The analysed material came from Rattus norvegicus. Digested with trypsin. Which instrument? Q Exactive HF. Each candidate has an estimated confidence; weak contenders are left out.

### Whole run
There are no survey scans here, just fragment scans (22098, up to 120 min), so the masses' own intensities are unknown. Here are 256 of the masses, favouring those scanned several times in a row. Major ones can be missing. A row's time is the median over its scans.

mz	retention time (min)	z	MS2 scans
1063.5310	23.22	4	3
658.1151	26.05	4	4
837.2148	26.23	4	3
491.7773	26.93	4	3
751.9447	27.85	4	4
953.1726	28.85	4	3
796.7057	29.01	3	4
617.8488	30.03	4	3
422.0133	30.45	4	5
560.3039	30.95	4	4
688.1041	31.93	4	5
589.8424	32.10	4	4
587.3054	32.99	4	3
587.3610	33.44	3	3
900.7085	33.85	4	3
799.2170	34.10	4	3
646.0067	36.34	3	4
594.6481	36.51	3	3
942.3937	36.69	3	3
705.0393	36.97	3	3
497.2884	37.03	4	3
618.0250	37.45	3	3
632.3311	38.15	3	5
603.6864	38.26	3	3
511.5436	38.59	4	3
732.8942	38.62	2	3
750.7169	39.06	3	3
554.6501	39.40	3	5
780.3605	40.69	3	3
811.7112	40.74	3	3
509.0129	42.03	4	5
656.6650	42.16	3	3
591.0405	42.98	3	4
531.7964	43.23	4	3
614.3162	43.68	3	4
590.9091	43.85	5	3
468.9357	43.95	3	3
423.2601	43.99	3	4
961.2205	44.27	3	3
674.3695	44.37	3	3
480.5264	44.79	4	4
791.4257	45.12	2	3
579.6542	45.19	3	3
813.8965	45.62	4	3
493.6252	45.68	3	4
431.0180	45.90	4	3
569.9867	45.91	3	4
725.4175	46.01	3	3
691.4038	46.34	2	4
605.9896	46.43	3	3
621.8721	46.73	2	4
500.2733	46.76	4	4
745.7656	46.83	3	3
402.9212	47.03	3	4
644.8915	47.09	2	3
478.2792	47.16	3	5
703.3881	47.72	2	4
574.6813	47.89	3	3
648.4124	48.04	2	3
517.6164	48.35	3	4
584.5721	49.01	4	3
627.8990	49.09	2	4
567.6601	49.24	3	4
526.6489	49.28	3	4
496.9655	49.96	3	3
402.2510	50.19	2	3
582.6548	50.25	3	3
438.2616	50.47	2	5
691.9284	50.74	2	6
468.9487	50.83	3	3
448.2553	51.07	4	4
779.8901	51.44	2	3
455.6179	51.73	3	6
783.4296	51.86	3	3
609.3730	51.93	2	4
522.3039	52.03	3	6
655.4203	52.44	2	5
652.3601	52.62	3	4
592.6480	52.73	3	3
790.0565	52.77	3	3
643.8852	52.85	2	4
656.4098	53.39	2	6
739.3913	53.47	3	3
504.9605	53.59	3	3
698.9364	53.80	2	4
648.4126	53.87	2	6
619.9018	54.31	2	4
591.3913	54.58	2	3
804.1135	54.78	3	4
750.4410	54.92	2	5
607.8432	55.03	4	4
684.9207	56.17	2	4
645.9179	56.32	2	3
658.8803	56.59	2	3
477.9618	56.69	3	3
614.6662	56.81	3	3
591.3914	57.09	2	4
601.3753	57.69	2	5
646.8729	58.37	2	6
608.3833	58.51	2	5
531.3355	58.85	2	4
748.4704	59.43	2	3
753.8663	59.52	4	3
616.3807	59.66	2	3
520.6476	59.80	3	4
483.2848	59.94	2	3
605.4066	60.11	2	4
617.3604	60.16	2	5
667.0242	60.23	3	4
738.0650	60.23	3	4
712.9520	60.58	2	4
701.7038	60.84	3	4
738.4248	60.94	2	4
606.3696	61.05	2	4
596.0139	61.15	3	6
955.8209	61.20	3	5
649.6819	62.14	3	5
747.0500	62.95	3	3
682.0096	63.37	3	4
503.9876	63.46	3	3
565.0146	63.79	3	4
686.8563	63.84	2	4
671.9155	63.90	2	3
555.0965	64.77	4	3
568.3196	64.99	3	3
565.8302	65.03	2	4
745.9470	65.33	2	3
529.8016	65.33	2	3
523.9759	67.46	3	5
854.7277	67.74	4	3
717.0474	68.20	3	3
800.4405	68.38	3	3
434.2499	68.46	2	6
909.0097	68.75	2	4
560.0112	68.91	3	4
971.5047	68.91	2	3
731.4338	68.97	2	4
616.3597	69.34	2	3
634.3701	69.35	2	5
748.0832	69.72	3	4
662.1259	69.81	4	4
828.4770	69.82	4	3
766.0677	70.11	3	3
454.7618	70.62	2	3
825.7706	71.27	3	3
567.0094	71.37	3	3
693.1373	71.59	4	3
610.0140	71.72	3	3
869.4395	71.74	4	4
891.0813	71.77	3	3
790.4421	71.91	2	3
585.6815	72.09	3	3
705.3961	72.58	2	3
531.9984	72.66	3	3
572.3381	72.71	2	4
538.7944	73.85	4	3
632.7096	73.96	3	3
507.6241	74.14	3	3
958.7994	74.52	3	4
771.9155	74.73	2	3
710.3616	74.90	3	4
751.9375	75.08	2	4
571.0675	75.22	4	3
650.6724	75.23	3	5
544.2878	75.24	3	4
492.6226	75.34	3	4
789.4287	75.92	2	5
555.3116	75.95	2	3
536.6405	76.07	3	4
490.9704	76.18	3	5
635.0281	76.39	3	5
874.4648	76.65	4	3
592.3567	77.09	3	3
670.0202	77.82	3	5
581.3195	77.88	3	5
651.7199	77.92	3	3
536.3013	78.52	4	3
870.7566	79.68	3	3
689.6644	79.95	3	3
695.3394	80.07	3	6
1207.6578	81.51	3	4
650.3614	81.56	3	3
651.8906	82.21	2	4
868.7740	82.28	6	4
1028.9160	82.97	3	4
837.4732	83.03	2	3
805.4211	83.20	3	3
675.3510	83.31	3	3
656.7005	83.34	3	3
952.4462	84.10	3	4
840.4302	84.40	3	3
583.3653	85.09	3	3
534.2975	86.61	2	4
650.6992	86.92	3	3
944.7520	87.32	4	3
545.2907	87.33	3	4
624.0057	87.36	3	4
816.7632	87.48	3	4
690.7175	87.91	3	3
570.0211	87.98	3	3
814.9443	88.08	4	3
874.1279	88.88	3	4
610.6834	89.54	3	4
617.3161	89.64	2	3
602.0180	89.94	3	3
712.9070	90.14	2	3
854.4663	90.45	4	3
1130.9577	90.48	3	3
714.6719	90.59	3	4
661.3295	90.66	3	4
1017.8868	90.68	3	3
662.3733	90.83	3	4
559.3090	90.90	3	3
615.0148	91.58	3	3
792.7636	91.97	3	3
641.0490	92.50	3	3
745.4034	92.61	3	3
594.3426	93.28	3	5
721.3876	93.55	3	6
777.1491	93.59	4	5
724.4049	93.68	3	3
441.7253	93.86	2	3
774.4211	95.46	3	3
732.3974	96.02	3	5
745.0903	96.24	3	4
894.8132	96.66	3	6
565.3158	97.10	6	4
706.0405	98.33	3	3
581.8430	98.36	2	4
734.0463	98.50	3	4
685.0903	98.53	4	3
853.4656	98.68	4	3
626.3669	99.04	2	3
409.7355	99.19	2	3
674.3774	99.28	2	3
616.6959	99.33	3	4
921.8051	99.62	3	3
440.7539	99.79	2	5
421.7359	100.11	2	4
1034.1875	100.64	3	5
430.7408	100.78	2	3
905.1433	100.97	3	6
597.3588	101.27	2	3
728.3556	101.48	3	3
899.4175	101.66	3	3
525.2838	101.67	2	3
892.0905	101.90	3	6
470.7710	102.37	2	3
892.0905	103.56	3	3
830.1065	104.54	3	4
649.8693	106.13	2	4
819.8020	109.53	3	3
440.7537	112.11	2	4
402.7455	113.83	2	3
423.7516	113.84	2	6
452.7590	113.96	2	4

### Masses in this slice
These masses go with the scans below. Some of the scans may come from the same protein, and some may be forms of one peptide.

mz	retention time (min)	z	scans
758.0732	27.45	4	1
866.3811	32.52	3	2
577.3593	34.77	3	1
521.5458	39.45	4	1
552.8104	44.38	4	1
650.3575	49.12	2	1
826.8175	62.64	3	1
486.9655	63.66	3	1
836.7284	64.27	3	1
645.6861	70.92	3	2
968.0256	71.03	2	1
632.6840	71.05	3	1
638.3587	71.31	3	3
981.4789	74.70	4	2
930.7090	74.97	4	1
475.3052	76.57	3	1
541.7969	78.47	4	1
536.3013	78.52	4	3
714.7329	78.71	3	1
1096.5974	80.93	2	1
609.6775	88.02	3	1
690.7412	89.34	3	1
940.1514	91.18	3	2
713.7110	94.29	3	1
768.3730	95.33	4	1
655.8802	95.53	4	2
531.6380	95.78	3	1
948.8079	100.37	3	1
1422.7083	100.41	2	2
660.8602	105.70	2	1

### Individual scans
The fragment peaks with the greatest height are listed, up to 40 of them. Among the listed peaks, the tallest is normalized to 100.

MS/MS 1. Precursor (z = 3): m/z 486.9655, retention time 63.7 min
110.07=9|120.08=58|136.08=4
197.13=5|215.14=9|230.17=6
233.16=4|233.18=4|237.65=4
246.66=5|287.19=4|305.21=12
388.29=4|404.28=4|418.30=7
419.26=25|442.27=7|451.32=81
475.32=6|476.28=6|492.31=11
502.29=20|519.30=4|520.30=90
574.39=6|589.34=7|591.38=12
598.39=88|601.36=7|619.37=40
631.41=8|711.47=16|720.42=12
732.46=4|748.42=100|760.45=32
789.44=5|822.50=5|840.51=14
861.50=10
Leading candidate: (+304.21)-NTVEIFK(+304.21) (high)
Source protein: Serum paraoxonase/arylesterase 2 (Pon2, Q6AXM8)
Identified fragments:
451.32  y1
598.39  y2
711.47  y3
840.51  y4
419.26  b1
520.30  b2
619.37  b3
748.42  b4
861.50  b5
822.50  y4-H2O
502.29  b2-H2O
601.36  b3-H2O
492.31  a2
591.38  a3
720.42  a4
120.08  F immonium
305.21  cleaved tag

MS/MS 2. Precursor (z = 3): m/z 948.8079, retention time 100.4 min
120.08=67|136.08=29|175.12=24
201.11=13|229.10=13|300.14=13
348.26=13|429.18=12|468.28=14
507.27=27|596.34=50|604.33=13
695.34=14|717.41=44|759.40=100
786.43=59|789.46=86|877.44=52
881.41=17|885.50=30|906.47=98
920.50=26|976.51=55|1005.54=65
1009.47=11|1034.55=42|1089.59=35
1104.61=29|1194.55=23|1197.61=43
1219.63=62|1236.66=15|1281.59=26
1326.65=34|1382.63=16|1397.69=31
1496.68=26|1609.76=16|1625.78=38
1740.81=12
Leading candidate: (+304.21)-YQYFVVDPMAEYNMPQYILR (high)
Source protein: Receptor-type tyrosine-protein phosphatase S (Ptprs, Q64605) (or a close relative)
Identified fragments:
175.12  y1
789.46  y6
920.50  y7
1034.55  y8
1197.61  y9
1326.65  y10
1397.69  y11
1625.78  y13
1740.81  y14
468.28  b1
596.34  b2
759.40  b3
906.47  b4
1005.54  b5
1104.61  b6
1219.63  b7
201.11  int. PM-CO
229.10  int. PM
300.14  int. PMA
429.18  int. PMAE
120.08  F immonium
136.08  Y immonium

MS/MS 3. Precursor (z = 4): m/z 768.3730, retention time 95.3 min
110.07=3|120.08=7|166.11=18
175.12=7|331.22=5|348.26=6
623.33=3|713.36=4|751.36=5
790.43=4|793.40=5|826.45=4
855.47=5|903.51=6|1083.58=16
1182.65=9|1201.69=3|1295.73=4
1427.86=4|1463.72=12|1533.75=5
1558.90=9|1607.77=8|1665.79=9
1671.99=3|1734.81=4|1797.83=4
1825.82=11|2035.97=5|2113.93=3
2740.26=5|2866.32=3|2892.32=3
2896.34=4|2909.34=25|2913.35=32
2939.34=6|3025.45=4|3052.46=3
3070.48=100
Leading candidate: (+304.21)-FC(+57.02)TLLGGTTADAMC(+57.02)PILEFEADRR, carrying a sodium ion in place of a proton (+21.982 Da) at an undetermined site (low)
Source protein: ATPase H+ transporting V0 subunit D1 (Atp6v0d1, F7FFW7), if the peptide is right
Identified fragments:
175.12  y1
331.22  y2
166.11  y2++
793.40  y6
623.33  y10++
1607.77  y13
713.36  b3
826.45  b4
1463.72  b11
1665.79  b13
1825.82  b14
2035.97  b16
2740.26  b22
2896.34  b23
2113.93  y19-H2O
1797.83  a14
3070.48  precursor
120.08  F immonium

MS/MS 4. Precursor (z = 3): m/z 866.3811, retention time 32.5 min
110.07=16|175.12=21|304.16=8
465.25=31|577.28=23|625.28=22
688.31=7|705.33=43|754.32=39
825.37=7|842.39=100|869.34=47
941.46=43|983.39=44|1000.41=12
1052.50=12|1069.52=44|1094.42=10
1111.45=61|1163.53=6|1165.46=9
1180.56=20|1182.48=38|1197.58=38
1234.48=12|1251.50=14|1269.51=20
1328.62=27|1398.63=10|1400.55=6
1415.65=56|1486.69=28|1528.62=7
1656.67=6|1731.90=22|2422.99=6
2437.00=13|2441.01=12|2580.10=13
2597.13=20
Leading candidate: (+304.21)-C(+57.02)C(+57.02)EDNQASMQQVHQC(+57.02)IER (high)
Source protein: Protein FAM136A (Fam136a, B0BN94)
Identified fragments:
175.12  y1
304.16  y2
577.28  y4
705.33  y5
842.39  y6
941.46  y7
1069.52  y8
1197.58  y9
1328.62  y10
1415.65  y11
1486.69  y12
465.25  b1
625.28  b2
754.32  b3
869.34  b4
983.39  b5
1111.45  b6
1182.48  b7
1269.51  b8
1400.55  b9
1528.62  b10
1656.67  b11
688.31  y5-NH3
825.37  y6-NH3
1052.50  y8-NH3
1180.56  y9-NH3
1398.63  y11-NH3
1094.42  b6-NH3
1165.46  b7-NH3
1251.50  b8-H2O
2597.13  precursor
110.07  H immonium

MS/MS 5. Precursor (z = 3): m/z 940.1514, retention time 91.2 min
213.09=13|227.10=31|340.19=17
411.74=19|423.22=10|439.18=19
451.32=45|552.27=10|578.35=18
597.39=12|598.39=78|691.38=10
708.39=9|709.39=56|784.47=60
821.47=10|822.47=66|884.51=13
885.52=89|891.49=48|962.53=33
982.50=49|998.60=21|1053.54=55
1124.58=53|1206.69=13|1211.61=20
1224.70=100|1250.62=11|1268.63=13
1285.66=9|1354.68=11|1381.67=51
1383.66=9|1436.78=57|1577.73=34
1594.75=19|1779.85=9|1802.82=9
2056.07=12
Leading candidate: (+304.21)-TATMLC(+57.02)AASGNPDPEITWFK(+304.21) (high)
Source protein: Receptor-type tyrosine-protein phosphatase S (Ptprs, Q64605)
Identified fragments:
451.32  y1
598.39  y2
784.47  y3
885.52  y4
998.60  y5
1224.70  y7
1436.78  y9
578.35  b3
709.39  b4
822.47  b5
982.50  b6
1053.54  b7
1124.58  b8
1211.61  b9
1268.63  b10
1594.75  b13
1206.69  y7-H2O
691.38  b4-H2O
1250.62  b10-H2O
1577.73  b13-NH3
213.09  int. PD
227.10  int. PE
340.19  int. PEI
439.18  int. PDPE
552.27  int. PDPEI

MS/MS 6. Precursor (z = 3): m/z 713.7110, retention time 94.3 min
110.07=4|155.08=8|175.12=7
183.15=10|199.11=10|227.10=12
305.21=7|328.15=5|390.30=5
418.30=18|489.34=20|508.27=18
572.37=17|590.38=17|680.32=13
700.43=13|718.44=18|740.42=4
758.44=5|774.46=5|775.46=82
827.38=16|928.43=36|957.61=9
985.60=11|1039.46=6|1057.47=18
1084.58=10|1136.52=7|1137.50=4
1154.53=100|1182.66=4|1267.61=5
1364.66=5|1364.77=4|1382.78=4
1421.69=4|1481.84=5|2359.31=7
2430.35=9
Leading candidate: (+304.21)-IATQGPLPETFGDFWR (high)
Source protein: Receptor-type tyrosine-protein phosphatase S (Ptprs, Q64605)
Identified fragments:
175.12  y1
508.27  y3
680.32  y5
827.38  y6
928.43  y7
1057.47  y8
1154.53  y9
1267.61  y10
1364.66  y11
1421.69  y12
418.30  b1
489.34  b2
590.38  b3
718.44  b4
775.46  b5
985.60  b7
1039.46  y8-H2O
1136.52  y9-H2O
1137.50  y9-NH3
572.37  b3-H2O
700.43  b4-H2O
758.44  b5-NH3
390.30  a1
957.61  a7
155.08  int. GP
199.11  int. PE-CO
227.10  int. PE
328.15  int. PET
305.21  cleaved tag

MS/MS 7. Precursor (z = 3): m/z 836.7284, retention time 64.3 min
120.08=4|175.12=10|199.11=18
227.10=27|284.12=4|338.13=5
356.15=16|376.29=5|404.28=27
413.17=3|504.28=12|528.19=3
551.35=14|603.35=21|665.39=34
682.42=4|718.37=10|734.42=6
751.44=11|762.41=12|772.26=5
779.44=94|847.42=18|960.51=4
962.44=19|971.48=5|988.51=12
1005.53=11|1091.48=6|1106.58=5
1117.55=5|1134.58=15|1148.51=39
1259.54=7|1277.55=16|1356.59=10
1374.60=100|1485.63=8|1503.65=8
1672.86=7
Leading candidate: (+304.21)-VFNNPEEPEGEDEDVSLER (high)
Source protein: ATP-binding cassette, subfamily A (ABC1), member 8a (Abca8a, D3ZCF8)
Identified fragments:
175.12  y1
504.28  y4
603.35  y5
718.37  y6
847.42  y7
962.44  y8
1091.48  y9
1148.51  y10
1277.55  y11
1374.60  y12
1503.65  y13
404.28  b1
551.35  b2
665.39  b3
779.44  b4
1005.53  b6
1134.58  b7
1259.54  y11-H2O
1356.59  y12-H2O
1485.63  y13-H2O
762.41  b4-NH3
988.51  b6-NH3
1117.55  b7-NH3
376.29  a1
751.44  a4
1106.58  a7
199.11  int. PE-CO
227.10  int. PE
284.12  int. PEG
338.13  int. PEE-H2O
356.15  int. PEE
413.17  int. EPEG
528.19  int. PEGED
120.08  F immonium

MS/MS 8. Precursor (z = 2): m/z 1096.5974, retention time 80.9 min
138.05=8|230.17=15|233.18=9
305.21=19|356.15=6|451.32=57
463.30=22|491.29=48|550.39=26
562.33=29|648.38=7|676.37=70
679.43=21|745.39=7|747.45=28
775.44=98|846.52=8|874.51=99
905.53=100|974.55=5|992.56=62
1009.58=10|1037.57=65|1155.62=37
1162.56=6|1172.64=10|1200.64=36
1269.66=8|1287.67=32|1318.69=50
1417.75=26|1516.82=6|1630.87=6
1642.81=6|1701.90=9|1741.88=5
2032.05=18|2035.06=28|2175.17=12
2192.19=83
Leading candidate: (+304.21)-WANVVYYSPEEVK(+304.21) (high)
Source protein: Serum paraoxonase/arylesterase 2 (Pon2, Q6AXM8)
Identified fragments:
451.32  y1
550.39  y2
679.43  y3
905.53  y5
992.56  y6
1155.62  y7
1318.69  y8
1417.75  y9
1516.82  y10
1630.87  y11
1701.90  y12
491.29  b1
562.33  b2
676.37  b3
775.44  b4
874.51  b5
1037.57  b6
1200.64  b7
1287.67  b8
1642.81  b11
1741.88  b12
974.55  y6-H2O
1269.66  b8-H2O
463.30  a1
648.38  a3
747.45  a4
846.52  a5
1009.58  a6
1172.64  a7
2192.19  precursor
356.15  int. PEE
305.21  cleaved tag

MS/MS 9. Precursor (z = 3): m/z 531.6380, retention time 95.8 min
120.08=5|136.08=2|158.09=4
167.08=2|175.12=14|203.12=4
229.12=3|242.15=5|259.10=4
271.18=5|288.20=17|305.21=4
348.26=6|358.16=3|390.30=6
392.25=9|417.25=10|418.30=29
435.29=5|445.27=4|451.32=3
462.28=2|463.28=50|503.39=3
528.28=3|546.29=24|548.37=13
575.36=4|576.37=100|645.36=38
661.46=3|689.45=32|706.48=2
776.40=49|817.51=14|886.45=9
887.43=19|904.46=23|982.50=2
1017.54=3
Leading candidate: (+304.21)-SALLQMVEELR (high)
Source protein: TBC1 domain family member 1 (Tbc1d1, A0A8I5ZMX5)
Identified fragments:
175.12  y1
288.20  y2
417.25  y3
546.29  y4
645.36  y5
776.40  y6
904.46  y7
1017.54  y8
392.25  b1
463.28  b2
576.37  b3
689.45  b4
817.51  b5
158.09  y1-NH3
271.18  y2-NH3
528.28  y4-H2O
886.45  y7-H2O
887.43  y7-NH3
445.27  b2-H2O
435.29  a2
548.37  a3
661.46  a4
229.12  int. VE
242.15  int. LQ
259.10  int. EE
358.16  int. VEE
305.21  cleaved tag

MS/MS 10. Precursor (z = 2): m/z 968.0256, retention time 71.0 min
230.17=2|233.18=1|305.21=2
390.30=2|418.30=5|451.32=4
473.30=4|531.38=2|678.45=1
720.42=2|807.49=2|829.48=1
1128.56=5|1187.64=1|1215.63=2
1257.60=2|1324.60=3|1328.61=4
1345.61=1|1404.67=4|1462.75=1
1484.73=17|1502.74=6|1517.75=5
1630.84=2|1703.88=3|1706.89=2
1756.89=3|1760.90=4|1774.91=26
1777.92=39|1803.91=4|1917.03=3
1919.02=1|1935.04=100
Leading candidate: unidentified

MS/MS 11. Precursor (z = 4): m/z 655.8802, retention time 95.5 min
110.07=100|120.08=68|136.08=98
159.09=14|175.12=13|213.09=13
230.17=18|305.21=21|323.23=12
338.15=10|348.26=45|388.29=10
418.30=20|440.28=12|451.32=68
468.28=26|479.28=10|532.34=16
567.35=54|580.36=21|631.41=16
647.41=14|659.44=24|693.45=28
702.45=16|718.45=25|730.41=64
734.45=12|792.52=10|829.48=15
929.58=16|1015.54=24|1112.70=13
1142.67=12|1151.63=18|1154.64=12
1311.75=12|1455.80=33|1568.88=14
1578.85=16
Leading candidate: (+304.21)-YVYVADILAHEIHVLEK(+304.21) (high)
Source protein: Serum paraoxonase/arylesterase 2 (Pon2, Q6AXM8)
Identified fragments:
451.32  y1
580.36  y2
693.45  y3
792.52  y4
929.58  y5
468.28  b1
567.35  b2
730.41  b3
829.48  b4
1015.54  b6
1578.85  b11
440.28  a1
338.15  int. AHE
110.07  H immonium
136.08  Y immonium
305.21  cleaved tag

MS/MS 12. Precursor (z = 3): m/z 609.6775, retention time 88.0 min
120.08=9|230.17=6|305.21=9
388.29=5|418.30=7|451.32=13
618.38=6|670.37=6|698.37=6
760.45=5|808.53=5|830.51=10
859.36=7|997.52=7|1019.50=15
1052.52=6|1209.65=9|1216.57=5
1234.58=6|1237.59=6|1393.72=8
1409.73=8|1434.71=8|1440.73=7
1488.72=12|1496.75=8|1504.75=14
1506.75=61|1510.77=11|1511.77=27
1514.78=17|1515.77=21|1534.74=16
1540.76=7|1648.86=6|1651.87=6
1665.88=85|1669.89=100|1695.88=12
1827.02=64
Leading candidate: (+304.21)-LAEYTDLMLK(+304.21) and a sodium ion in place of a proton (+21.982 Da), position not fixed by the fragments (low)
Source protein: Calbindin (Calb1, P07171), if the peptide is right
Identified fragments:
451.32  y1
808.53  y4
1209.65  y7
1409.73  y9
418.30  b1
618.38  b3
1019.50  b6
1827.02  precursor
305.21  cleaved tag

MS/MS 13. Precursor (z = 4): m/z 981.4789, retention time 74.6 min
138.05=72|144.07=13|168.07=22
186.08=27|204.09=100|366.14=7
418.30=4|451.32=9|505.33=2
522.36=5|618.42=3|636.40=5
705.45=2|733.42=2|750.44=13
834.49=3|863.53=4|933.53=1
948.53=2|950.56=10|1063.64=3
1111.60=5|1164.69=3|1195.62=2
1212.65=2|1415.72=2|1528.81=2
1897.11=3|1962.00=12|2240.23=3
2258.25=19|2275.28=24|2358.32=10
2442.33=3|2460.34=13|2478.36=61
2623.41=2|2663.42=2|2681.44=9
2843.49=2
Leading candidate: (+304.21)-LSLSENYTLSINNAK(+304.21), glycosylated (about 1648 Da of glycan, composition uncertain) (fairly high)
Source protein: CD166 antigen (Alcam, O35112)
Identified fragments:
451.32  y1
522.36  y2
636.40  y3
750.44  y4
863.53  y5
950.56  y6
1063.64  y7
1164.69  y8
418.30  b1
505.33  b2
618.42  b3
705.45  b4
834.49  b5
948.53  b6
1111.60  b7
1212.65  b8
733.42  y4-NH3
933.53  y6-NH3
1195.62  b8-NH3
138.05  HexNAc fragment oxonium
144.07  HexNAc fragment oxonium
168.07  HexNAc-2H2O oxonium
186.08  HexNAc-H2O oxonium
204.09  HexNAc oxonium
366.14  HexHexNAc oxonium
2275.28  Y0
2478.36  Y1
2681.44  Y2
2843.49  Y3

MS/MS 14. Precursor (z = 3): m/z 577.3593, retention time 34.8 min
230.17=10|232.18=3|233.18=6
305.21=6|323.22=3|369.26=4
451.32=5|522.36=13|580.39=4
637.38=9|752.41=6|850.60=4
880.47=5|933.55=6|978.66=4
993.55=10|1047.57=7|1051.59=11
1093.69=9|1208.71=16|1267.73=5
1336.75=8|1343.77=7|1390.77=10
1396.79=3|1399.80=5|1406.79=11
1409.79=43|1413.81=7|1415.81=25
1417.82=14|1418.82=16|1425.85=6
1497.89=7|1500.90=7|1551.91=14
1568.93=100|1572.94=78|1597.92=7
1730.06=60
Leading candidate: (+304.21)-K(+304.21)LQDDAK(+304.21) (fairly high)
Source protein: Formin-like 2 (Fmnl2, A0ABK0LBX3)
Identified fragments:
451.32  y1
522.36  y2
637.38  y3
752.41  y4
880.47  y5
993.55  y6
369.26  b1++
850.60  b2
978.66  b3
1093.69  b4
1208.71  b5
1730.06  precursor
305.21  cleaved tag

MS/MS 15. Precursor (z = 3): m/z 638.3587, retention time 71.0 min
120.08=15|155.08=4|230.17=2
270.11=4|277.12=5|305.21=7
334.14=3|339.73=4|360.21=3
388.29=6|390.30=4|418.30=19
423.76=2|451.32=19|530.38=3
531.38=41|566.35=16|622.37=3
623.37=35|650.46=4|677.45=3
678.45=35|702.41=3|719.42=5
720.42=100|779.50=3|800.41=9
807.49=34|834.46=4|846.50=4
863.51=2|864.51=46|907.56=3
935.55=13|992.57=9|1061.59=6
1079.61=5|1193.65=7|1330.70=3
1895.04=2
Leading candidate: (+304.21)-LLFEGAGSNPGDK(+304.21) (high)
Source protein: ATPase H+ transporting V0 subunit D1 (Atp6v0d1, F7FFW7)
Identified fragments:
451.32  y1
566.35  y2
623.37  y3
720.42  y4
834.46  y5
418.30  b1
531.38  b2
678.45  b3
807.49  b4
864.51  b5
935.55  b6
992.57  b7
1079.61  b8
1193.65  b9
702.41  y4-H2O
846.50  b5-H2O
1061.59  b8-H2O
1330.70  b11-NH3
390.30  a1
650.46  a3
779.50  a4
907.56  a6
155.08  int. PG
270.11  int. PGD
277.12  int. FE
334.14  int. FEG
120.08  F immonium
305.21  cleaved tag

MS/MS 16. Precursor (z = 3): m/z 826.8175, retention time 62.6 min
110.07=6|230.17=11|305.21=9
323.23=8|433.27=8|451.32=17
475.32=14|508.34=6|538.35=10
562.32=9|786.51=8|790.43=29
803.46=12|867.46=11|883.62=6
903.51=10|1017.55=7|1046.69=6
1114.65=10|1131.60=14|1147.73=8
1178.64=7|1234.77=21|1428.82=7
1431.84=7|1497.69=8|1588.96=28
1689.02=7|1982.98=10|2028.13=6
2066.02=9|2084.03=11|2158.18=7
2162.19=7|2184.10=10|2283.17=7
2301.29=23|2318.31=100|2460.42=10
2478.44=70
Leading candidate: (+304.21)-QELDINNISTYK(+304.21)K(+304.21) (high)
Source protein: Calbindin (Calb1, P07171)
Identified fragments:
451.32  y1
883.62  y2
1046.69  y3
1147.73  y4
1234.77  y5
1689.02  y9
433.27  b1
562.32  b2
790.43  b4
903.51  b5
1017.55  b6
1131.60  b7
2028.13  b12
2478.44  precursor
305.21  cleaved tag

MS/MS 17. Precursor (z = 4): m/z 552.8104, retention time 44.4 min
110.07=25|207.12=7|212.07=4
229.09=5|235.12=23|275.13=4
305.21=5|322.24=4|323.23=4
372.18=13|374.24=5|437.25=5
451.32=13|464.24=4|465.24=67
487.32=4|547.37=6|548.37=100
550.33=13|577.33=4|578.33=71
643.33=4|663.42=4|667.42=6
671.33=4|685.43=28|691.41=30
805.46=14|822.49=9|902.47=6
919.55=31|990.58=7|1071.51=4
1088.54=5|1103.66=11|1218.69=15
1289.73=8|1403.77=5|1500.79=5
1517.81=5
Leading candidate: (+304.21)-C(+57.02)LLNNADLAPHHPK(+304.21) (high)
Source protein: Receptor-type tyrosine-protein phosphatase S (Ptprs, Q64605)
Identified fragments:
451.32  y1
548.37  y2
685.43  y3
822.49  y4
919.55  y5
990.58  y6
1103.66  y7
1218.69  y8
1289.73  y9
1403.77  y10
1517.81  y11
465.24  b1
578.33  b2
691.41  b3
805.46  b4
667.42  y3-H2O
1500.79  y11-NH3
902.47  b5-NH3
1088.54  b7-NH3
437.25  a1
550.33  a2
663.42  a3
207.12  int. PH-CO
229.09  int. NN
235.12  int. PH
275.13  int. HH
372.18  int. PHH
110.07  H immonium
305.21  cleaved tag

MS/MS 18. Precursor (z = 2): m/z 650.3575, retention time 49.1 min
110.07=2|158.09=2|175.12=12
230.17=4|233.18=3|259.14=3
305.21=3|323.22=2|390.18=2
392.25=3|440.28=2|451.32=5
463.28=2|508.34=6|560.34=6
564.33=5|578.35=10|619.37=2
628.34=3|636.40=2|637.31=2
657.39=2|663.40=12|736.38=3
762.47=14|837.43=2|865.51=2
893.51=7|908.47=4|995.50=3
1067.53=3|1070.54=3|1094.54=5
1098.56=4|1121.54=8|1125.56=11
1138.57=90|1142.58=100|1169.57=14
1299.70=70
Leading candidate: (+304.21)-SATVVMMTR (high)
Source protein: Receptor-type tyrosine-protein phosphatase S (Ptprs, Q64605)
Identified fragments:
175.12  y1
637.31  y5
736.38  y6
837.43  y7
908.47  y8
392.25  b1
463.28  b2
564.33  b3
663.40  b4
762.47  b5
893.51  b6
158.09  y1-NH3
259.14  y2-NH3
390.18  y3-NH3
865.51  a6
1299.70  precursor
305.21  cleaved tag

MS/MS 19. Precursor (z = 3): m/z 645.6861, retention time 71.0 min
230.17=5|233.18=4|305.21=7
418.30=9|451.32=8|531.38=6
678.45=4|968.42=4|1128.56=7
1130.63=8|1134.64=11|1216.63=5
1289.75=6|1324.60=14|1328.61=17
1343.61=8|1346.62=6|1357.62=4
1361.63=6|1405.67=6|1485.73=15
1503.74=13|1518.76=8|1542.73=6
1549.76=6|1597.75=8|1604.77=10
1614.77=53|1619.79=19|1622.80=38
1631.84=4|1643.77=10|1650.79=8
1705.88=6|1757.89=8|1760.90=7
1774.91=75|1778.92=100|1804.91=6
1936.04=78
Leading candidate: (+304.21)-LLFEGAGSNPGDK(+304.21) with a sodium ion in place of a proton (+21.982 Da); the site is not settled (low)
Source protein: ATPase H+ transporting V0 subunit D1 (Atp6v0d1, F7FFW7), if the peptide is right
Identified fragments:
451.32  y1
1128.56  y9
418.30  b1
531.38  b2
678.45  b3
305.21  cleaved tag

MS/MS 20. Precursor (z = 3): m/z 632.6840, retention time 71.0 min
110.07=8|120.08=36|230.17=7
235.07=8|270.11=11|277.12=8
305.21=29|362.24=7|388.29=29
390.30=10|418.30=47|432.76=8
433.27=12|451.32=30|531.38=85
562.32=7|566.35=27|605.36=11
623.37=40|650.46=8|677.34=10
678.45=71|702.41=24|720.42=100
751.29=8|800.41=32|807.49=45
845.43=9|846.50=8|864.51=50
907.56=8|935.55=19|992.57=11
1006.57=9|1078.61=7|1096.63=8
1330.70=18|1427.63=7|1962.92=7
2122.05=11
Against scan 15, the neutral mass is about 17.02 Da lighter. Shared peaks include scan 15's b4, b5, b6, b7, y1, y2, y3 and y4.
Leading candidate: (+304.21)-LLFEGAGSN(-17.03)PGDK(+304.21) (medium)
Source protein: ATPase H+ transporting V0 subunit D1 (Atp6v0d1, F7FFW7), if the peptide is right
Identified fragments:
451.32  y1
566.35  y2
623.37  y3
720.42  y4
418.30  b1
531.38  b2
678.45  b3
807.49  b4
864.51  b5
935.55  b6
992.57  b7
1330.70  b11
605.36  y3-H2O
702.41  y4-H2O
800.41  y5-NH3
846.50  b5-H2O
390.30  a1
650.46  a3
907.56  a6
270.11  int. PGD
277.12  int. FE
120.08  F immonium
305.21  cleaved tag

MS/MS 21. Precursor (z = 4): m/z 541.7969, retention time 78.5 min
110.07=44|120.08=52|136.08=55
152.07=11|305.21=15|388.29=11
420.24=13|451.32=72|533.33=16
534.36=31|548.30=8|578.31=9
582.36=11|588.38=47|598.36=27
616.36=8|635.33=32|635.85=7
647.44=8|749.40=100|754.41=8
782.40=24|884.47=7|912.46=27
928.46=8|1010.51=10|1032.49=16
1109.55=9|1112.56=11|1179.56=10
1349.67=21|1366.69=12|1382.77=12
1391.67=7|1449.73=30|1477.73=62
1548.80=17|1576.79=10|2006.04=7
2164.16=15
Leading candidate: (+304.21)-SGEGFIDFIGQVHK(+304.21) plus a sodium ion in place of a proton (+21.982 Da), site not determined (fairly high)
Source protein: Receptor-type tyrosine-protein phosphatase S (Ptprs, Q64605)
Identified fragments:
451.32  y1
588.38  y2
1382.77  y9
578.31  b3
635.33  b4
782.40  b5
1032.49  b7
1179.56  b8
1349.67  b10
1477.73  b11
1576.79  b12
754.41  a5
1449.73  a11
1548.80  a12
2164.16  precursor
110.07  H immonium
120.08  F immonium
305.21  cleaved tag

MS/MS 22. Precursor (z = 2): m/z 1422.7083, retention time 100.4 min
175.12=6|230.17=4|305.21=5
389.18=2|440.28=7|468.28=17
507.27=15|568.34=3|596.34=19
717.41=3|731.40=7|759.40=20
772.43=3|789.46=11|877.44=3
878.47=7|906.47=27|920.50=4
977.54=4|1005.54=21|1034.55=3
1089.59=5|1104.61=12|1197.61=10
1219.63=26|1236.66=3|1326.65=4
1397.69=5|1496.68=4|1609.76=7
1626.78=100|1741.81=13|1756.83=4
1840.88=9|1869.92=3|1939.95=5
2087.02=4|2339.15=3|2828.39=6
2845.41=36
Same neutral mass as scan 2, at another charge and at about the same time. Shared peaks include scan 2's b7, y1, y6, y7, y8, y9, y10 and y11.
Leading candidate: (+304.21)-YQYFVVDPMAEYNMPQYILR (high)
Source protein: Receptor-type tyrosine-protein phosphatase S (Ptprs, Q64605) (or a close relative)
Identified fragments:
175.12  y1
789.46  y6
920.50  y7
1034.55  y8
1197.61  y9
1326.65  y10
1397.69  y11
468.28  b1
596.34  b2
759.40  b3
906.47  b4
1005.54  b5
1104.61  b6
1219.63  b7
772.43  y6-NH3
440.28  a1
568.34  a2
731.40  a3
878.47  a4
977.54  a5
389.18  int. PQY
305.21  cleaved tag

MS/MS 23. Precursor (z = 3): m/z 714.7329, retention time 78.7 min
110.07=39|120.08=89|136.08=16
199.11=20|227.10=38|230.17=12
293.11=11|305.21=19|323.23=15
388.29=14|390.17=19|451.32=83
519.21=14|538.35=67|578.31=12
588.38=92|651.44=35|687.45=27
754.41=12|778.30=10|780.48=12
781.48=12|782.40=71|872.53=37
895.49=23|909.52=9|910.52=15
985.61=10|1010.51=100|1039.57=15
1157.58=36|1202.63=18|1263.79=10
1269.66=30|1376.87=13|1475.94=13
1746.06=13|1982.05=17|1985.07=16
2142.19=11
Compared with scan 21, the neutral mass is about 21.98 Da lighter. Shared peaks include that scan's b3, b5, y1 and y2. Shifted by that mass: scan 21's b7 to 1010.51, b8 to 1157.58.
Leading candidate: (+304.21)-SGEGFIDFIGQVHK(+304.21) (high)
Source protein: Receptor-type tyrosine-protein phosphatase S (Ptprs, Q64605)
Identified fragments:
451.32  y1
588.38  y2
687.45  y3
872.53  y5
985.61  y6
578.31  b3
782.40  b5
895.49  b6
1010.51  b7
1157.58  b8
754.41  a5
2142.19  precursor
110.07  H immonium
120.08  F immonium
305.21  cleaved tag

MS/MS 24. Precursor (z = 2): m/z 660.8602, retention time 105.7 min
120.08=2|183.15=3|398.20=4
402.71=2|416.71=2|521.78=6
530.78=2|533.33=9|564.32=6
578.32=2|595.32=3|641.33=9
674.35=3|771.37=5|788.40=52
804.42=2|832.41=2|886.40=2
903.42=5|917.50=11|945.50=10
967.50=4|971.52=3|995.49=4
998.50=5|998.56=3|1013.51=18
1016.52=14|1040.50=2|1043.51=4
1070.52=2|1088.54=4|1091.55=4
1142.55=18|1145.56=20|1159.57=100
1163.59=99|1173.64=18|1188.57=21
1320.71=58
Leading candidate: none found

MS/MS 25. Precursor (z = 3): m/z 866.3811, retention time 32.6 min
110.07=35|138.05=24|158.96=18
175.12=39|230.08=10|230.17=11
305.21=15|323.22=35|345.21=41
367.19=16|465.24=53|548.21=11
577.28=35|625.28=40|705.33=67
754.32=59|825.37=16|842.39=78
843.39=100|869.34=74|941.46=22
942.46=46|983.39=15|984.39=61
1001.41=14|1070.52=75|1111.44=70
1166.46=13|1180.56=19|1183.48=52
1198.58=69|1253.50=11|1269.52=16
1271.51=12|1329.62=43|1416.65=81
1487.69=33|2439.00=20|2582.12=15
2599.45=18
Same precursor as scan 4 and at about the same time. The peaks in common include that scan's b5, b6, b8, y1, y4, y5, y6 and y7.
Leading candidate: (+304.21)-C(+57.02)C(+57.02)EDNQASMQQVHQC(+57.02)IER (high)
Source protein: Protein FAM136A (Fam136a, B0BN94)
Identified fragments:
175.12  y1
577.28  y4
705.33  y5
842.39  y6
941.46  y7
465.24  b1
625.28  b2
754.32  b3
869.34  b4
983.39  b5
1111.44  b6
1269.52  b8
825.37  y6-NH3
1180.56  y9-NH3
230.08  int. DN
110.07  H immonium
305.21  cleaved tag

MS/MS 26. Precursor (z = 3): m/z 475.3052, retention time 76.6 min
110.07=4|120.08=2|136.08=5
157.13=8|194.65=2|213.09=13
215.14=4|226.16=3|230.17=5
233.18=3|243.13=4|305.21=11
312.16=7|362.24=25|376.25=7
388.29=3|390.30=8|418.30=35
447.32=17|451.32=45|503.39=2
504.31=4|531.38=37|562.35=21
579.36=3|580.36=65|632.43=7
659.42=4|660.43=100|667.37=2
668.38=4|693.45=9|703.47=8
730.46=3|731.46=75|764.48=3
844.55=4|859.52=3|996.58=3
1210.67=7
Leading candidate: (+304.21)-LLEALEK(+304.21) (fairly high); else (+304.21)-LLEAIEK(+304.21) (very low)
These differ only by I and L, which have the same mass.
Source protein: Receptor-type tyrosine-protein phosphatase S (Ptprs, Q64605) (or a close relative)
Identified fragments, assuming the first:
451.32  y1
226.16  y1++
580.36  y2
693.45  y3
764.48  y4
418.30  b1
531.38  b2
660.43  b3
731.46  b4
844.55  b5
562.35  y2-H2O
390.30  a1
503.39  a2
632.43  a3
703.47  a4
215.14  int. LE-CO
243.13  int. LE
305.21  cleaved tag

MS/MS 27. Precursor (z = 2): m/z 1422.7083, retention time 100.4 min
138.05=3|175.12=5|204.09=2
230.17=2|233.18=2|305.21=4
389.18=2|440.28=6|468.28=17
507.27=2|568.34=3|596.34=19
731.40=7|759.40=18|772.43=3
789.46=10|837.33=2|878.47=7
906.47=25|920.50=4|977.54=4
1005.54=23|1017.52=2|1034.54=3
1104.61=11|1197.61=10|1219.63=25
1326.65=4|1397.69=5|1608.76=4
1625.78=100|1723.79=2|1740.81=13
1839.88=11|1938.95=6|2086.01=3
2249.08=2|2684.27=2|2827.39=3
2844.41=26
Same precursor as scan 22 and at about the same time. The peaks in common include that scan's b7, y1, y6, y7, y8, y9, y10 and y11.
Leading candidate: (+304.21)-YQYFVVDPMAEYNMPQYILR (high)
Source protein: Receptor-type tyrosine-protein phosphatase S (Ptprs, Q64605) (or a close relative)
Identified fragments:
175.12  y1
789.46  y6
920.50  y7
1034.54  y8
1197.61  y9
1326.65  y10
1397.69  y11
1625.78  y13
1740.81  y14
1839.88  y15
1938.95  y16
2086.01  y17
2249.08  y18
468.28  b1
596.34  b2
759.40  b3
906.47  b4
1005.54  b5
1104.61  b6
1219.63  b7
772.43  y6-NH3
1017.52  y8-NH3
1608.76  y13-NH3
1723.79  y14-NH3
440.28  a1
568.34  a2
731.40  a3
878.47  a4
977.54  a5
2844.41  precursor
389.18  int. PQY
305.21  cleaved tag

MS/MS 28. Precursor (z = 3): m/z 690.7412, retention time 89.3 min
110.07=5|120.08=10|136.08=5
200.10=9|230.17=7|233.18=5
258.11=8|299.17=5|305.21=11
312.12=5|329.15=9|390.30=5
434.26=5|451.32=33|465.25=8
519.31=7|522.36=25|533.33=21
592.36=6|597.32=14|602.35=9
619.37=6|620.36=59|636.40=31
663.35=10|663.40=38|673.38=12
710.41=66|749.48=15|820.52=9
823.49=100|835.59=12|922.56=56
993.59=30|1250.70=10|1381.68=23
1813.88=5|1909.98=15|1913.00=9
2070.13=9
Leading candidate: (+304.21)-EYLIVAQEALNAK(+304.21) (high)
Source protein: WWC family member 3 (Wwc3, M0R8P6)
Identified fragments:
451.32  y1
522.36  y2
636.40  y3
749.48  y4
820.52  y5
434.26  b1
597.32  b2
710.41  b3
823.49  b4
922.56  b5
993.59  b6
1250.70  b8
619.37  y3-NH3
200.10  int. AQ
258.11  int. QE
299.17  int. VAQ
329.15  int. AQE
136.08  Y immonium
305.21  cleaved tag

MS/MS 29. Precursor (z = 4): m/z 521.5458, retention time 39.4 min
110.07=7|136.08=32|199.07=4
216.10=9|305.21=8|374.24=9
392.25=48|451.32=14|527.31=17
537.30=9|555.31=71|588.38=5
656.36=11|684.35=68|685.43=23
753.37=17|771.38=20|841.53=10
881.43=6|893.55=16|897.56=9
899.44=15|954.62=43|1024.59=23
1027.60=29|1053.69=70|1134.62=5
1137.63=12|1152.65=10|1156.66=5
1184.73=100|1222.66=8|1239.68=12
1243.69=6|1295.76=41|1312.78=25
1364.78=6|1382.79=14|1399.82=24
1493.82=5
Leading candidate: (+304.21)-SYESQMVIRPHK(+304.21) (high)
Source protein: StAR-related lipid transfer domain containing 7 (Stard7, D3ZXY9)
Identified fragments:
451.32  y1
588.38  y2
685.43  y3
841.53  y4
954.62  y5
1053.69  y6
1184.73  y7
1312.78  y8
1399.82  y9
392.25  b1
555.31  b2
684.35  b3
771.38  b4
899.44  b5
1295.76  y8-NH3
1382.79  y9-NH3
537.30  b2-H2O
753.37  b4-H2O
881.43  b5-H2O
527.31  a2
656.36  a3
216.10  int. SQ
110.07  H immonium
136.08  Y immonium
305.21  cleaved tag

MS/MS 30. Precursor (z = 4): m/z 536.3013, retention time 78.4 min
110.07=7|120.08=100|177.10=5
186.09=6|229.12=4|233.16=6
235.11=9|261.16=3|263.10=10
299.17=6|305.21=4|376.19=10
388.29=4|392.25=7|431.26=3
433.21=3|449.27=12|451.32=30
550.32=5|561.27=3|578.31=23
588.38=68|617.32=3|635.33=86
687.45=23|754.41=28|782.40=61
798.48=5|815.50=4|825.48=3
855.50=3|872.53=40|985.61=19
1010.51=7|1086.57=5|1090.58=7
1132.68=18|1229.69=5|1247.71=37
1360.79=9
Same neutral mass as scan 23, at another charge and at about the same time. Recurring here: scan 23's b3, b5, b7, y1, y2, y3, y5 and y6.
Leading candidate: (+304.21)-SGEGFIDFIGQVHK(+304.21) (high)
Source protein: Receptor-type tyrosine-protein phosphatase S (Ptprs, Q64605)
Identified fragments:
451.32  y1
588.38  y2
687.45  y3
815.50  y4
872.53  y5
985.61  y6
1132.68  y7
1247.71  y8
1360.79  y9
392.25  b1
449.27  b2
578.31  b3
635.33  b4
782.40  b5
1010.51  b7
798.48  y4-NH3
855.50  y5-NH3
1229.69  y8-H2O
431.26  b2-H2O
617.32  b4-H2O
550.32  a3
754.41  a5
186.09  int. GQ
229.12  int. ID
233.16  int. FI-CO
235.11  int. DF-CO
261.16  int. FI
263.10  int. DF
299.17  int. IGQ
376.19  int. FID
433.21  int. GFID
110.07  H immonium
120.08  F immonium
305.21  cleaved tag

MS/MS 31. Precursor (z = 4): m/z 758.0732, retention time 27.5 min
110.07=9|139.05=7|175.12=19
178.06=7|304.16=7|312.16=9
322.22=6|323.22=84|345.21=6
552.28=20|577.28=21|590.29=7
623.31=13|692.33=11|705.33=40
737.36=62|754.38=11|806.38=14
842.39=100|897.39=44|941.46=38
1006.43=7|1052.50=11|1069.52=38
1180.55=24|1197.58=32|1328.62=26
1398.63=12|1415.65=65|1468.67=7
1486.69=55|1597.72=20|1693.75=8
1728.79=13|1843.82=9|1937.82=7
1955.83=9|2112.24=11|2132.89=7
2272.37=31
Relative to scan 4, the neutral mass is about 432.14 Da heavier. Shared peaks include scan 4's y5, y6, y7, y8, y9, y10, y11 and y12. Shifted by that mass: that scan's b1 to 897.39 (b5 here).
Leading candidate: (+304.21)-C(+57.02)SANC(+57.02)C(+57.02)EDNQASMQQVHQC(+57.02)IER (high)
Source protein: Protein FAM136A (Fam136a, B0BN94)
Identified fragments:
175.12  y1
304.16  y2
577.28  y4
705.33  y5
842.39  y6
941.46  y7
1069.52  y8
1197.58  y9
1328.62  y10
1415.65  y11
1486.69  y12
1728.79  y14
1843.82  y15
2132.89  y17
552.28  b2
623.31  b3
737.36  b4
897.39  b5
1052.50  y8-NH3
1180.55  y9-NH3
590.29  y9-H2O++
1398.63  y11-NH3
1468.67  y12-H2O
1597.72  y13-NH3
1955.83  y16-NH3
110.07  H immonium

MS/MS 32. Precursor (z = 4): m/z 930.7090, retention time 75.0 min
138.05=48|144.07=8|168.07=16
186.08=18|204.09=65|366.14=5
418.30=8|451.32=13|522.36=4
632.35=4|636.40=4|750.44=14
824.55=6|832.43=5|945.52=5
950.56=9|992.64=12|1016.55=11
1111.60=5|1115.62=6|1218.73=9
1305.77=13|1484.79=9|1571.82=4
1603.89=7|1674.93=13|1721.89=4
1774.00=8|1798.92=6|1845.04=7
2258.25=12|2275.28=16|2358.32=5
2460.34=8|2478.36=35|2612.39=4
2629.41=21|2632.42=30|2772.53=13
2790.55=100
Leading candidate: (+304.21)-LSLSENYTLSINNAK(+304.21) plus an N-glycan near 1445 Da; its composition is open (fairly high)
Source protein: CD166 antigen (Alcam, O35112)
Identified fragments:
451.32  y1
522.36  y2
636.40  y3
750.44  y4
950.56  y6
418.30  b1
1111.60  b7
138.05  HexNAc fragment oxonium
144.07  HexNAc fragment oxonium
168.07  HexNAc-2H2O oxonium
186.08  HexNAc-H2O oxonium
204.09  HexNAc oxonium
366.14  HexHexNAc oxonium
2275.28  Y0
2478.36  Y1

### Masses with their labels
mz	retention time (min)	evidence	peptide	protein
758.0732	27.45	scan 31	(+304.21)-C(+57.02)SANC(+57.02)C(+57.02)EDNQASMQQVHQC(+57.02)IER	Fam136a
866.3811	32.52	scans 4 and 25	(+304.21)-C(+57.02)C(+57.02)EDNQASMQQVHQC(+57.02)IER	Fam136a
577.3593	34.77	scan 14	(+304.21)-K(+304.21)LQDDAK(+304.21)	Fmnl2
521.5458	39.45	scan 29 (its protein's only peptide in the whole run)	(+304.21)-SYESQMVIRPHK(+304.21)	Stard7 (rests on one peptide)
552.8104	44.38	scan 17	(+304.21)-C(+57.02)LLNNADLAPHHPK(+304.21)	Ptprs
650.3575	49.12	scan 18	(+304.21)-SATVVMMTR	Ptprs
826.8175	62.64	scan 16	(+304.21)-QELDINNISTYK(+304.21)K(+304.21)	Calb1
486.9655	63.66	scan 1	(+304.21)-NTVEIFK(+304.21)	Pon2
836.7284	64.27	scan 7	(+304.21)-VFNNPEEPEGEDEDVSLER	Abca8a
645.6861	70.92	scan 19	(+304.21)-LLFEGAGSNPGDK(+304.21) + a sodium ion in place of a proton (+21.982 Da) (site open) (only a guess)	Atp6v0d1, if the peptide is right
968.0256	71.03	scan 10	unknown	-
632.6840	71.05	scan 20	(+304.21)-LLFEGAGSN(-17.03)PGDK(+304.21) (uncertain)	Atp6v0d1, if the peptide is right
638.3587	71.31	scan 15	(+304.21)-LLFEGAGSNPGDK(+304.21)	Atp6v0d1
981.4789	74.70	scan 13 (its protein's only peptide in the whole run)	(+304.21)-LSLSENYTLSINNAK(+304.21) plus an N-glycan near 1648 Da; its composition is open	Alcam (rests on one peptide)
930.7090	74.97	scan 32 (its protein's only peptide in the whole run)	(+304.21)-LSLSENYTLSINNAK(+304.21) plus an N-glycan near 1445 Da; its composition is open	Alcam (rests on one peptide)
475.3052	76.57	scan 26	(+304.21)-LLEALEK(+304.21)	Ptprs (or a close relative)
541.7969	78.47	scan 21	(+304.21)-SGEGFIDFIGQVHK(+304.21) and a sodium ion in place of a proton (+21.982 Da), position not fixed by the fragments	Ptprs
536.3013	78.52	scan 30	(+304.21)-SGEGFIDFIGQVHK(+304.21)	Ptprs
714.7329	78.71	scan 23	(+304.21)-SGEGFIDFIGQVHK(+304.21)	Ptprs
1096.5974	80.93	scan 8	(+304.21)-WANVVYYSPEEVK(+304.21)	Pon2
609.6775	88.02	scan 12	(+304.21)-LAEYTDLMLK(+304.21) and a sodium ion in place of a proton (+21.982 Da), position not fixed by the fragments (only a guess)	Calb1, if the peptide is right
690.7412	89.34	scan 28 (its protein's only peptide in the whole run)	(+304.21)-EYLIVAQEALNAK(+304.21)	Wwc3 (rests on one peptide)
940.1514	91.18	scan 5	(+304.21)-TATMLC(+57.02)AASGNPDPEITWFK(+304.21)	Ptprs
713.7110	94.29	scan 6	(+304.21)-IATQGPLPETFGDFWR	Ptprs
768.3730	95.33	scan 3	(+304.21)-FC(+57.02)TLLGGTTADAMC(+57.02)PILEFEADRR with a sodium ion in place of a proton (+21.982 Da) (unlocalised) (only a guess)	Atp6v0d1, if the peptide is right
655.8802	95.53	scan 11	(+304.21)-YVYVADILAHEIHVLEK(+304.21)	Pon2
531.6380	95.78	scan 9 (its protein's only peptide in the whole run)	(+304.21)-SALLQMVEELR	Tbc1d1 (rests on one peptide)
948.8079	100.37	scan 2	(+304.21)-YQYFVVDPMAEYNMPQYILR	Ptprs (or a close relative)
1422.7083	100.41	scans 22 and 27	(+304.21)-YQYFVVDPMAEYNMPQYILR	Ptprs (or a close relative)
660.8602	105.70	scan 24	unknown	-

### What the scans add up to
- Scans 1, 8 and 11: 3 peptides of Serum paraoxonase/arylesterase 2 (Pon2, Q6AXM8). These scans cover residues 138-144, 201-213 and 233-249 of its 354 residues.
- Scans 2, 5, 6, 17, 18, 21, 22, 23, 26, 27 and 30: 7 peptides of Receptor-type tyrosine-protein phosphatase S (Ptprs, Q64605). These scans cover residues 151-170, 669-675, 1298-1311, 1421-1436, 1443-1451, 1761-1780 and 1811-1824 of its 1907 residues. 2 of the peptides could also come from a close relative.
- Scans 4, 25 and 31: 2 peptides of Protein FAM136A (Fam136a, B0BN94). These scans cover residues 35-56 of its 138 residues.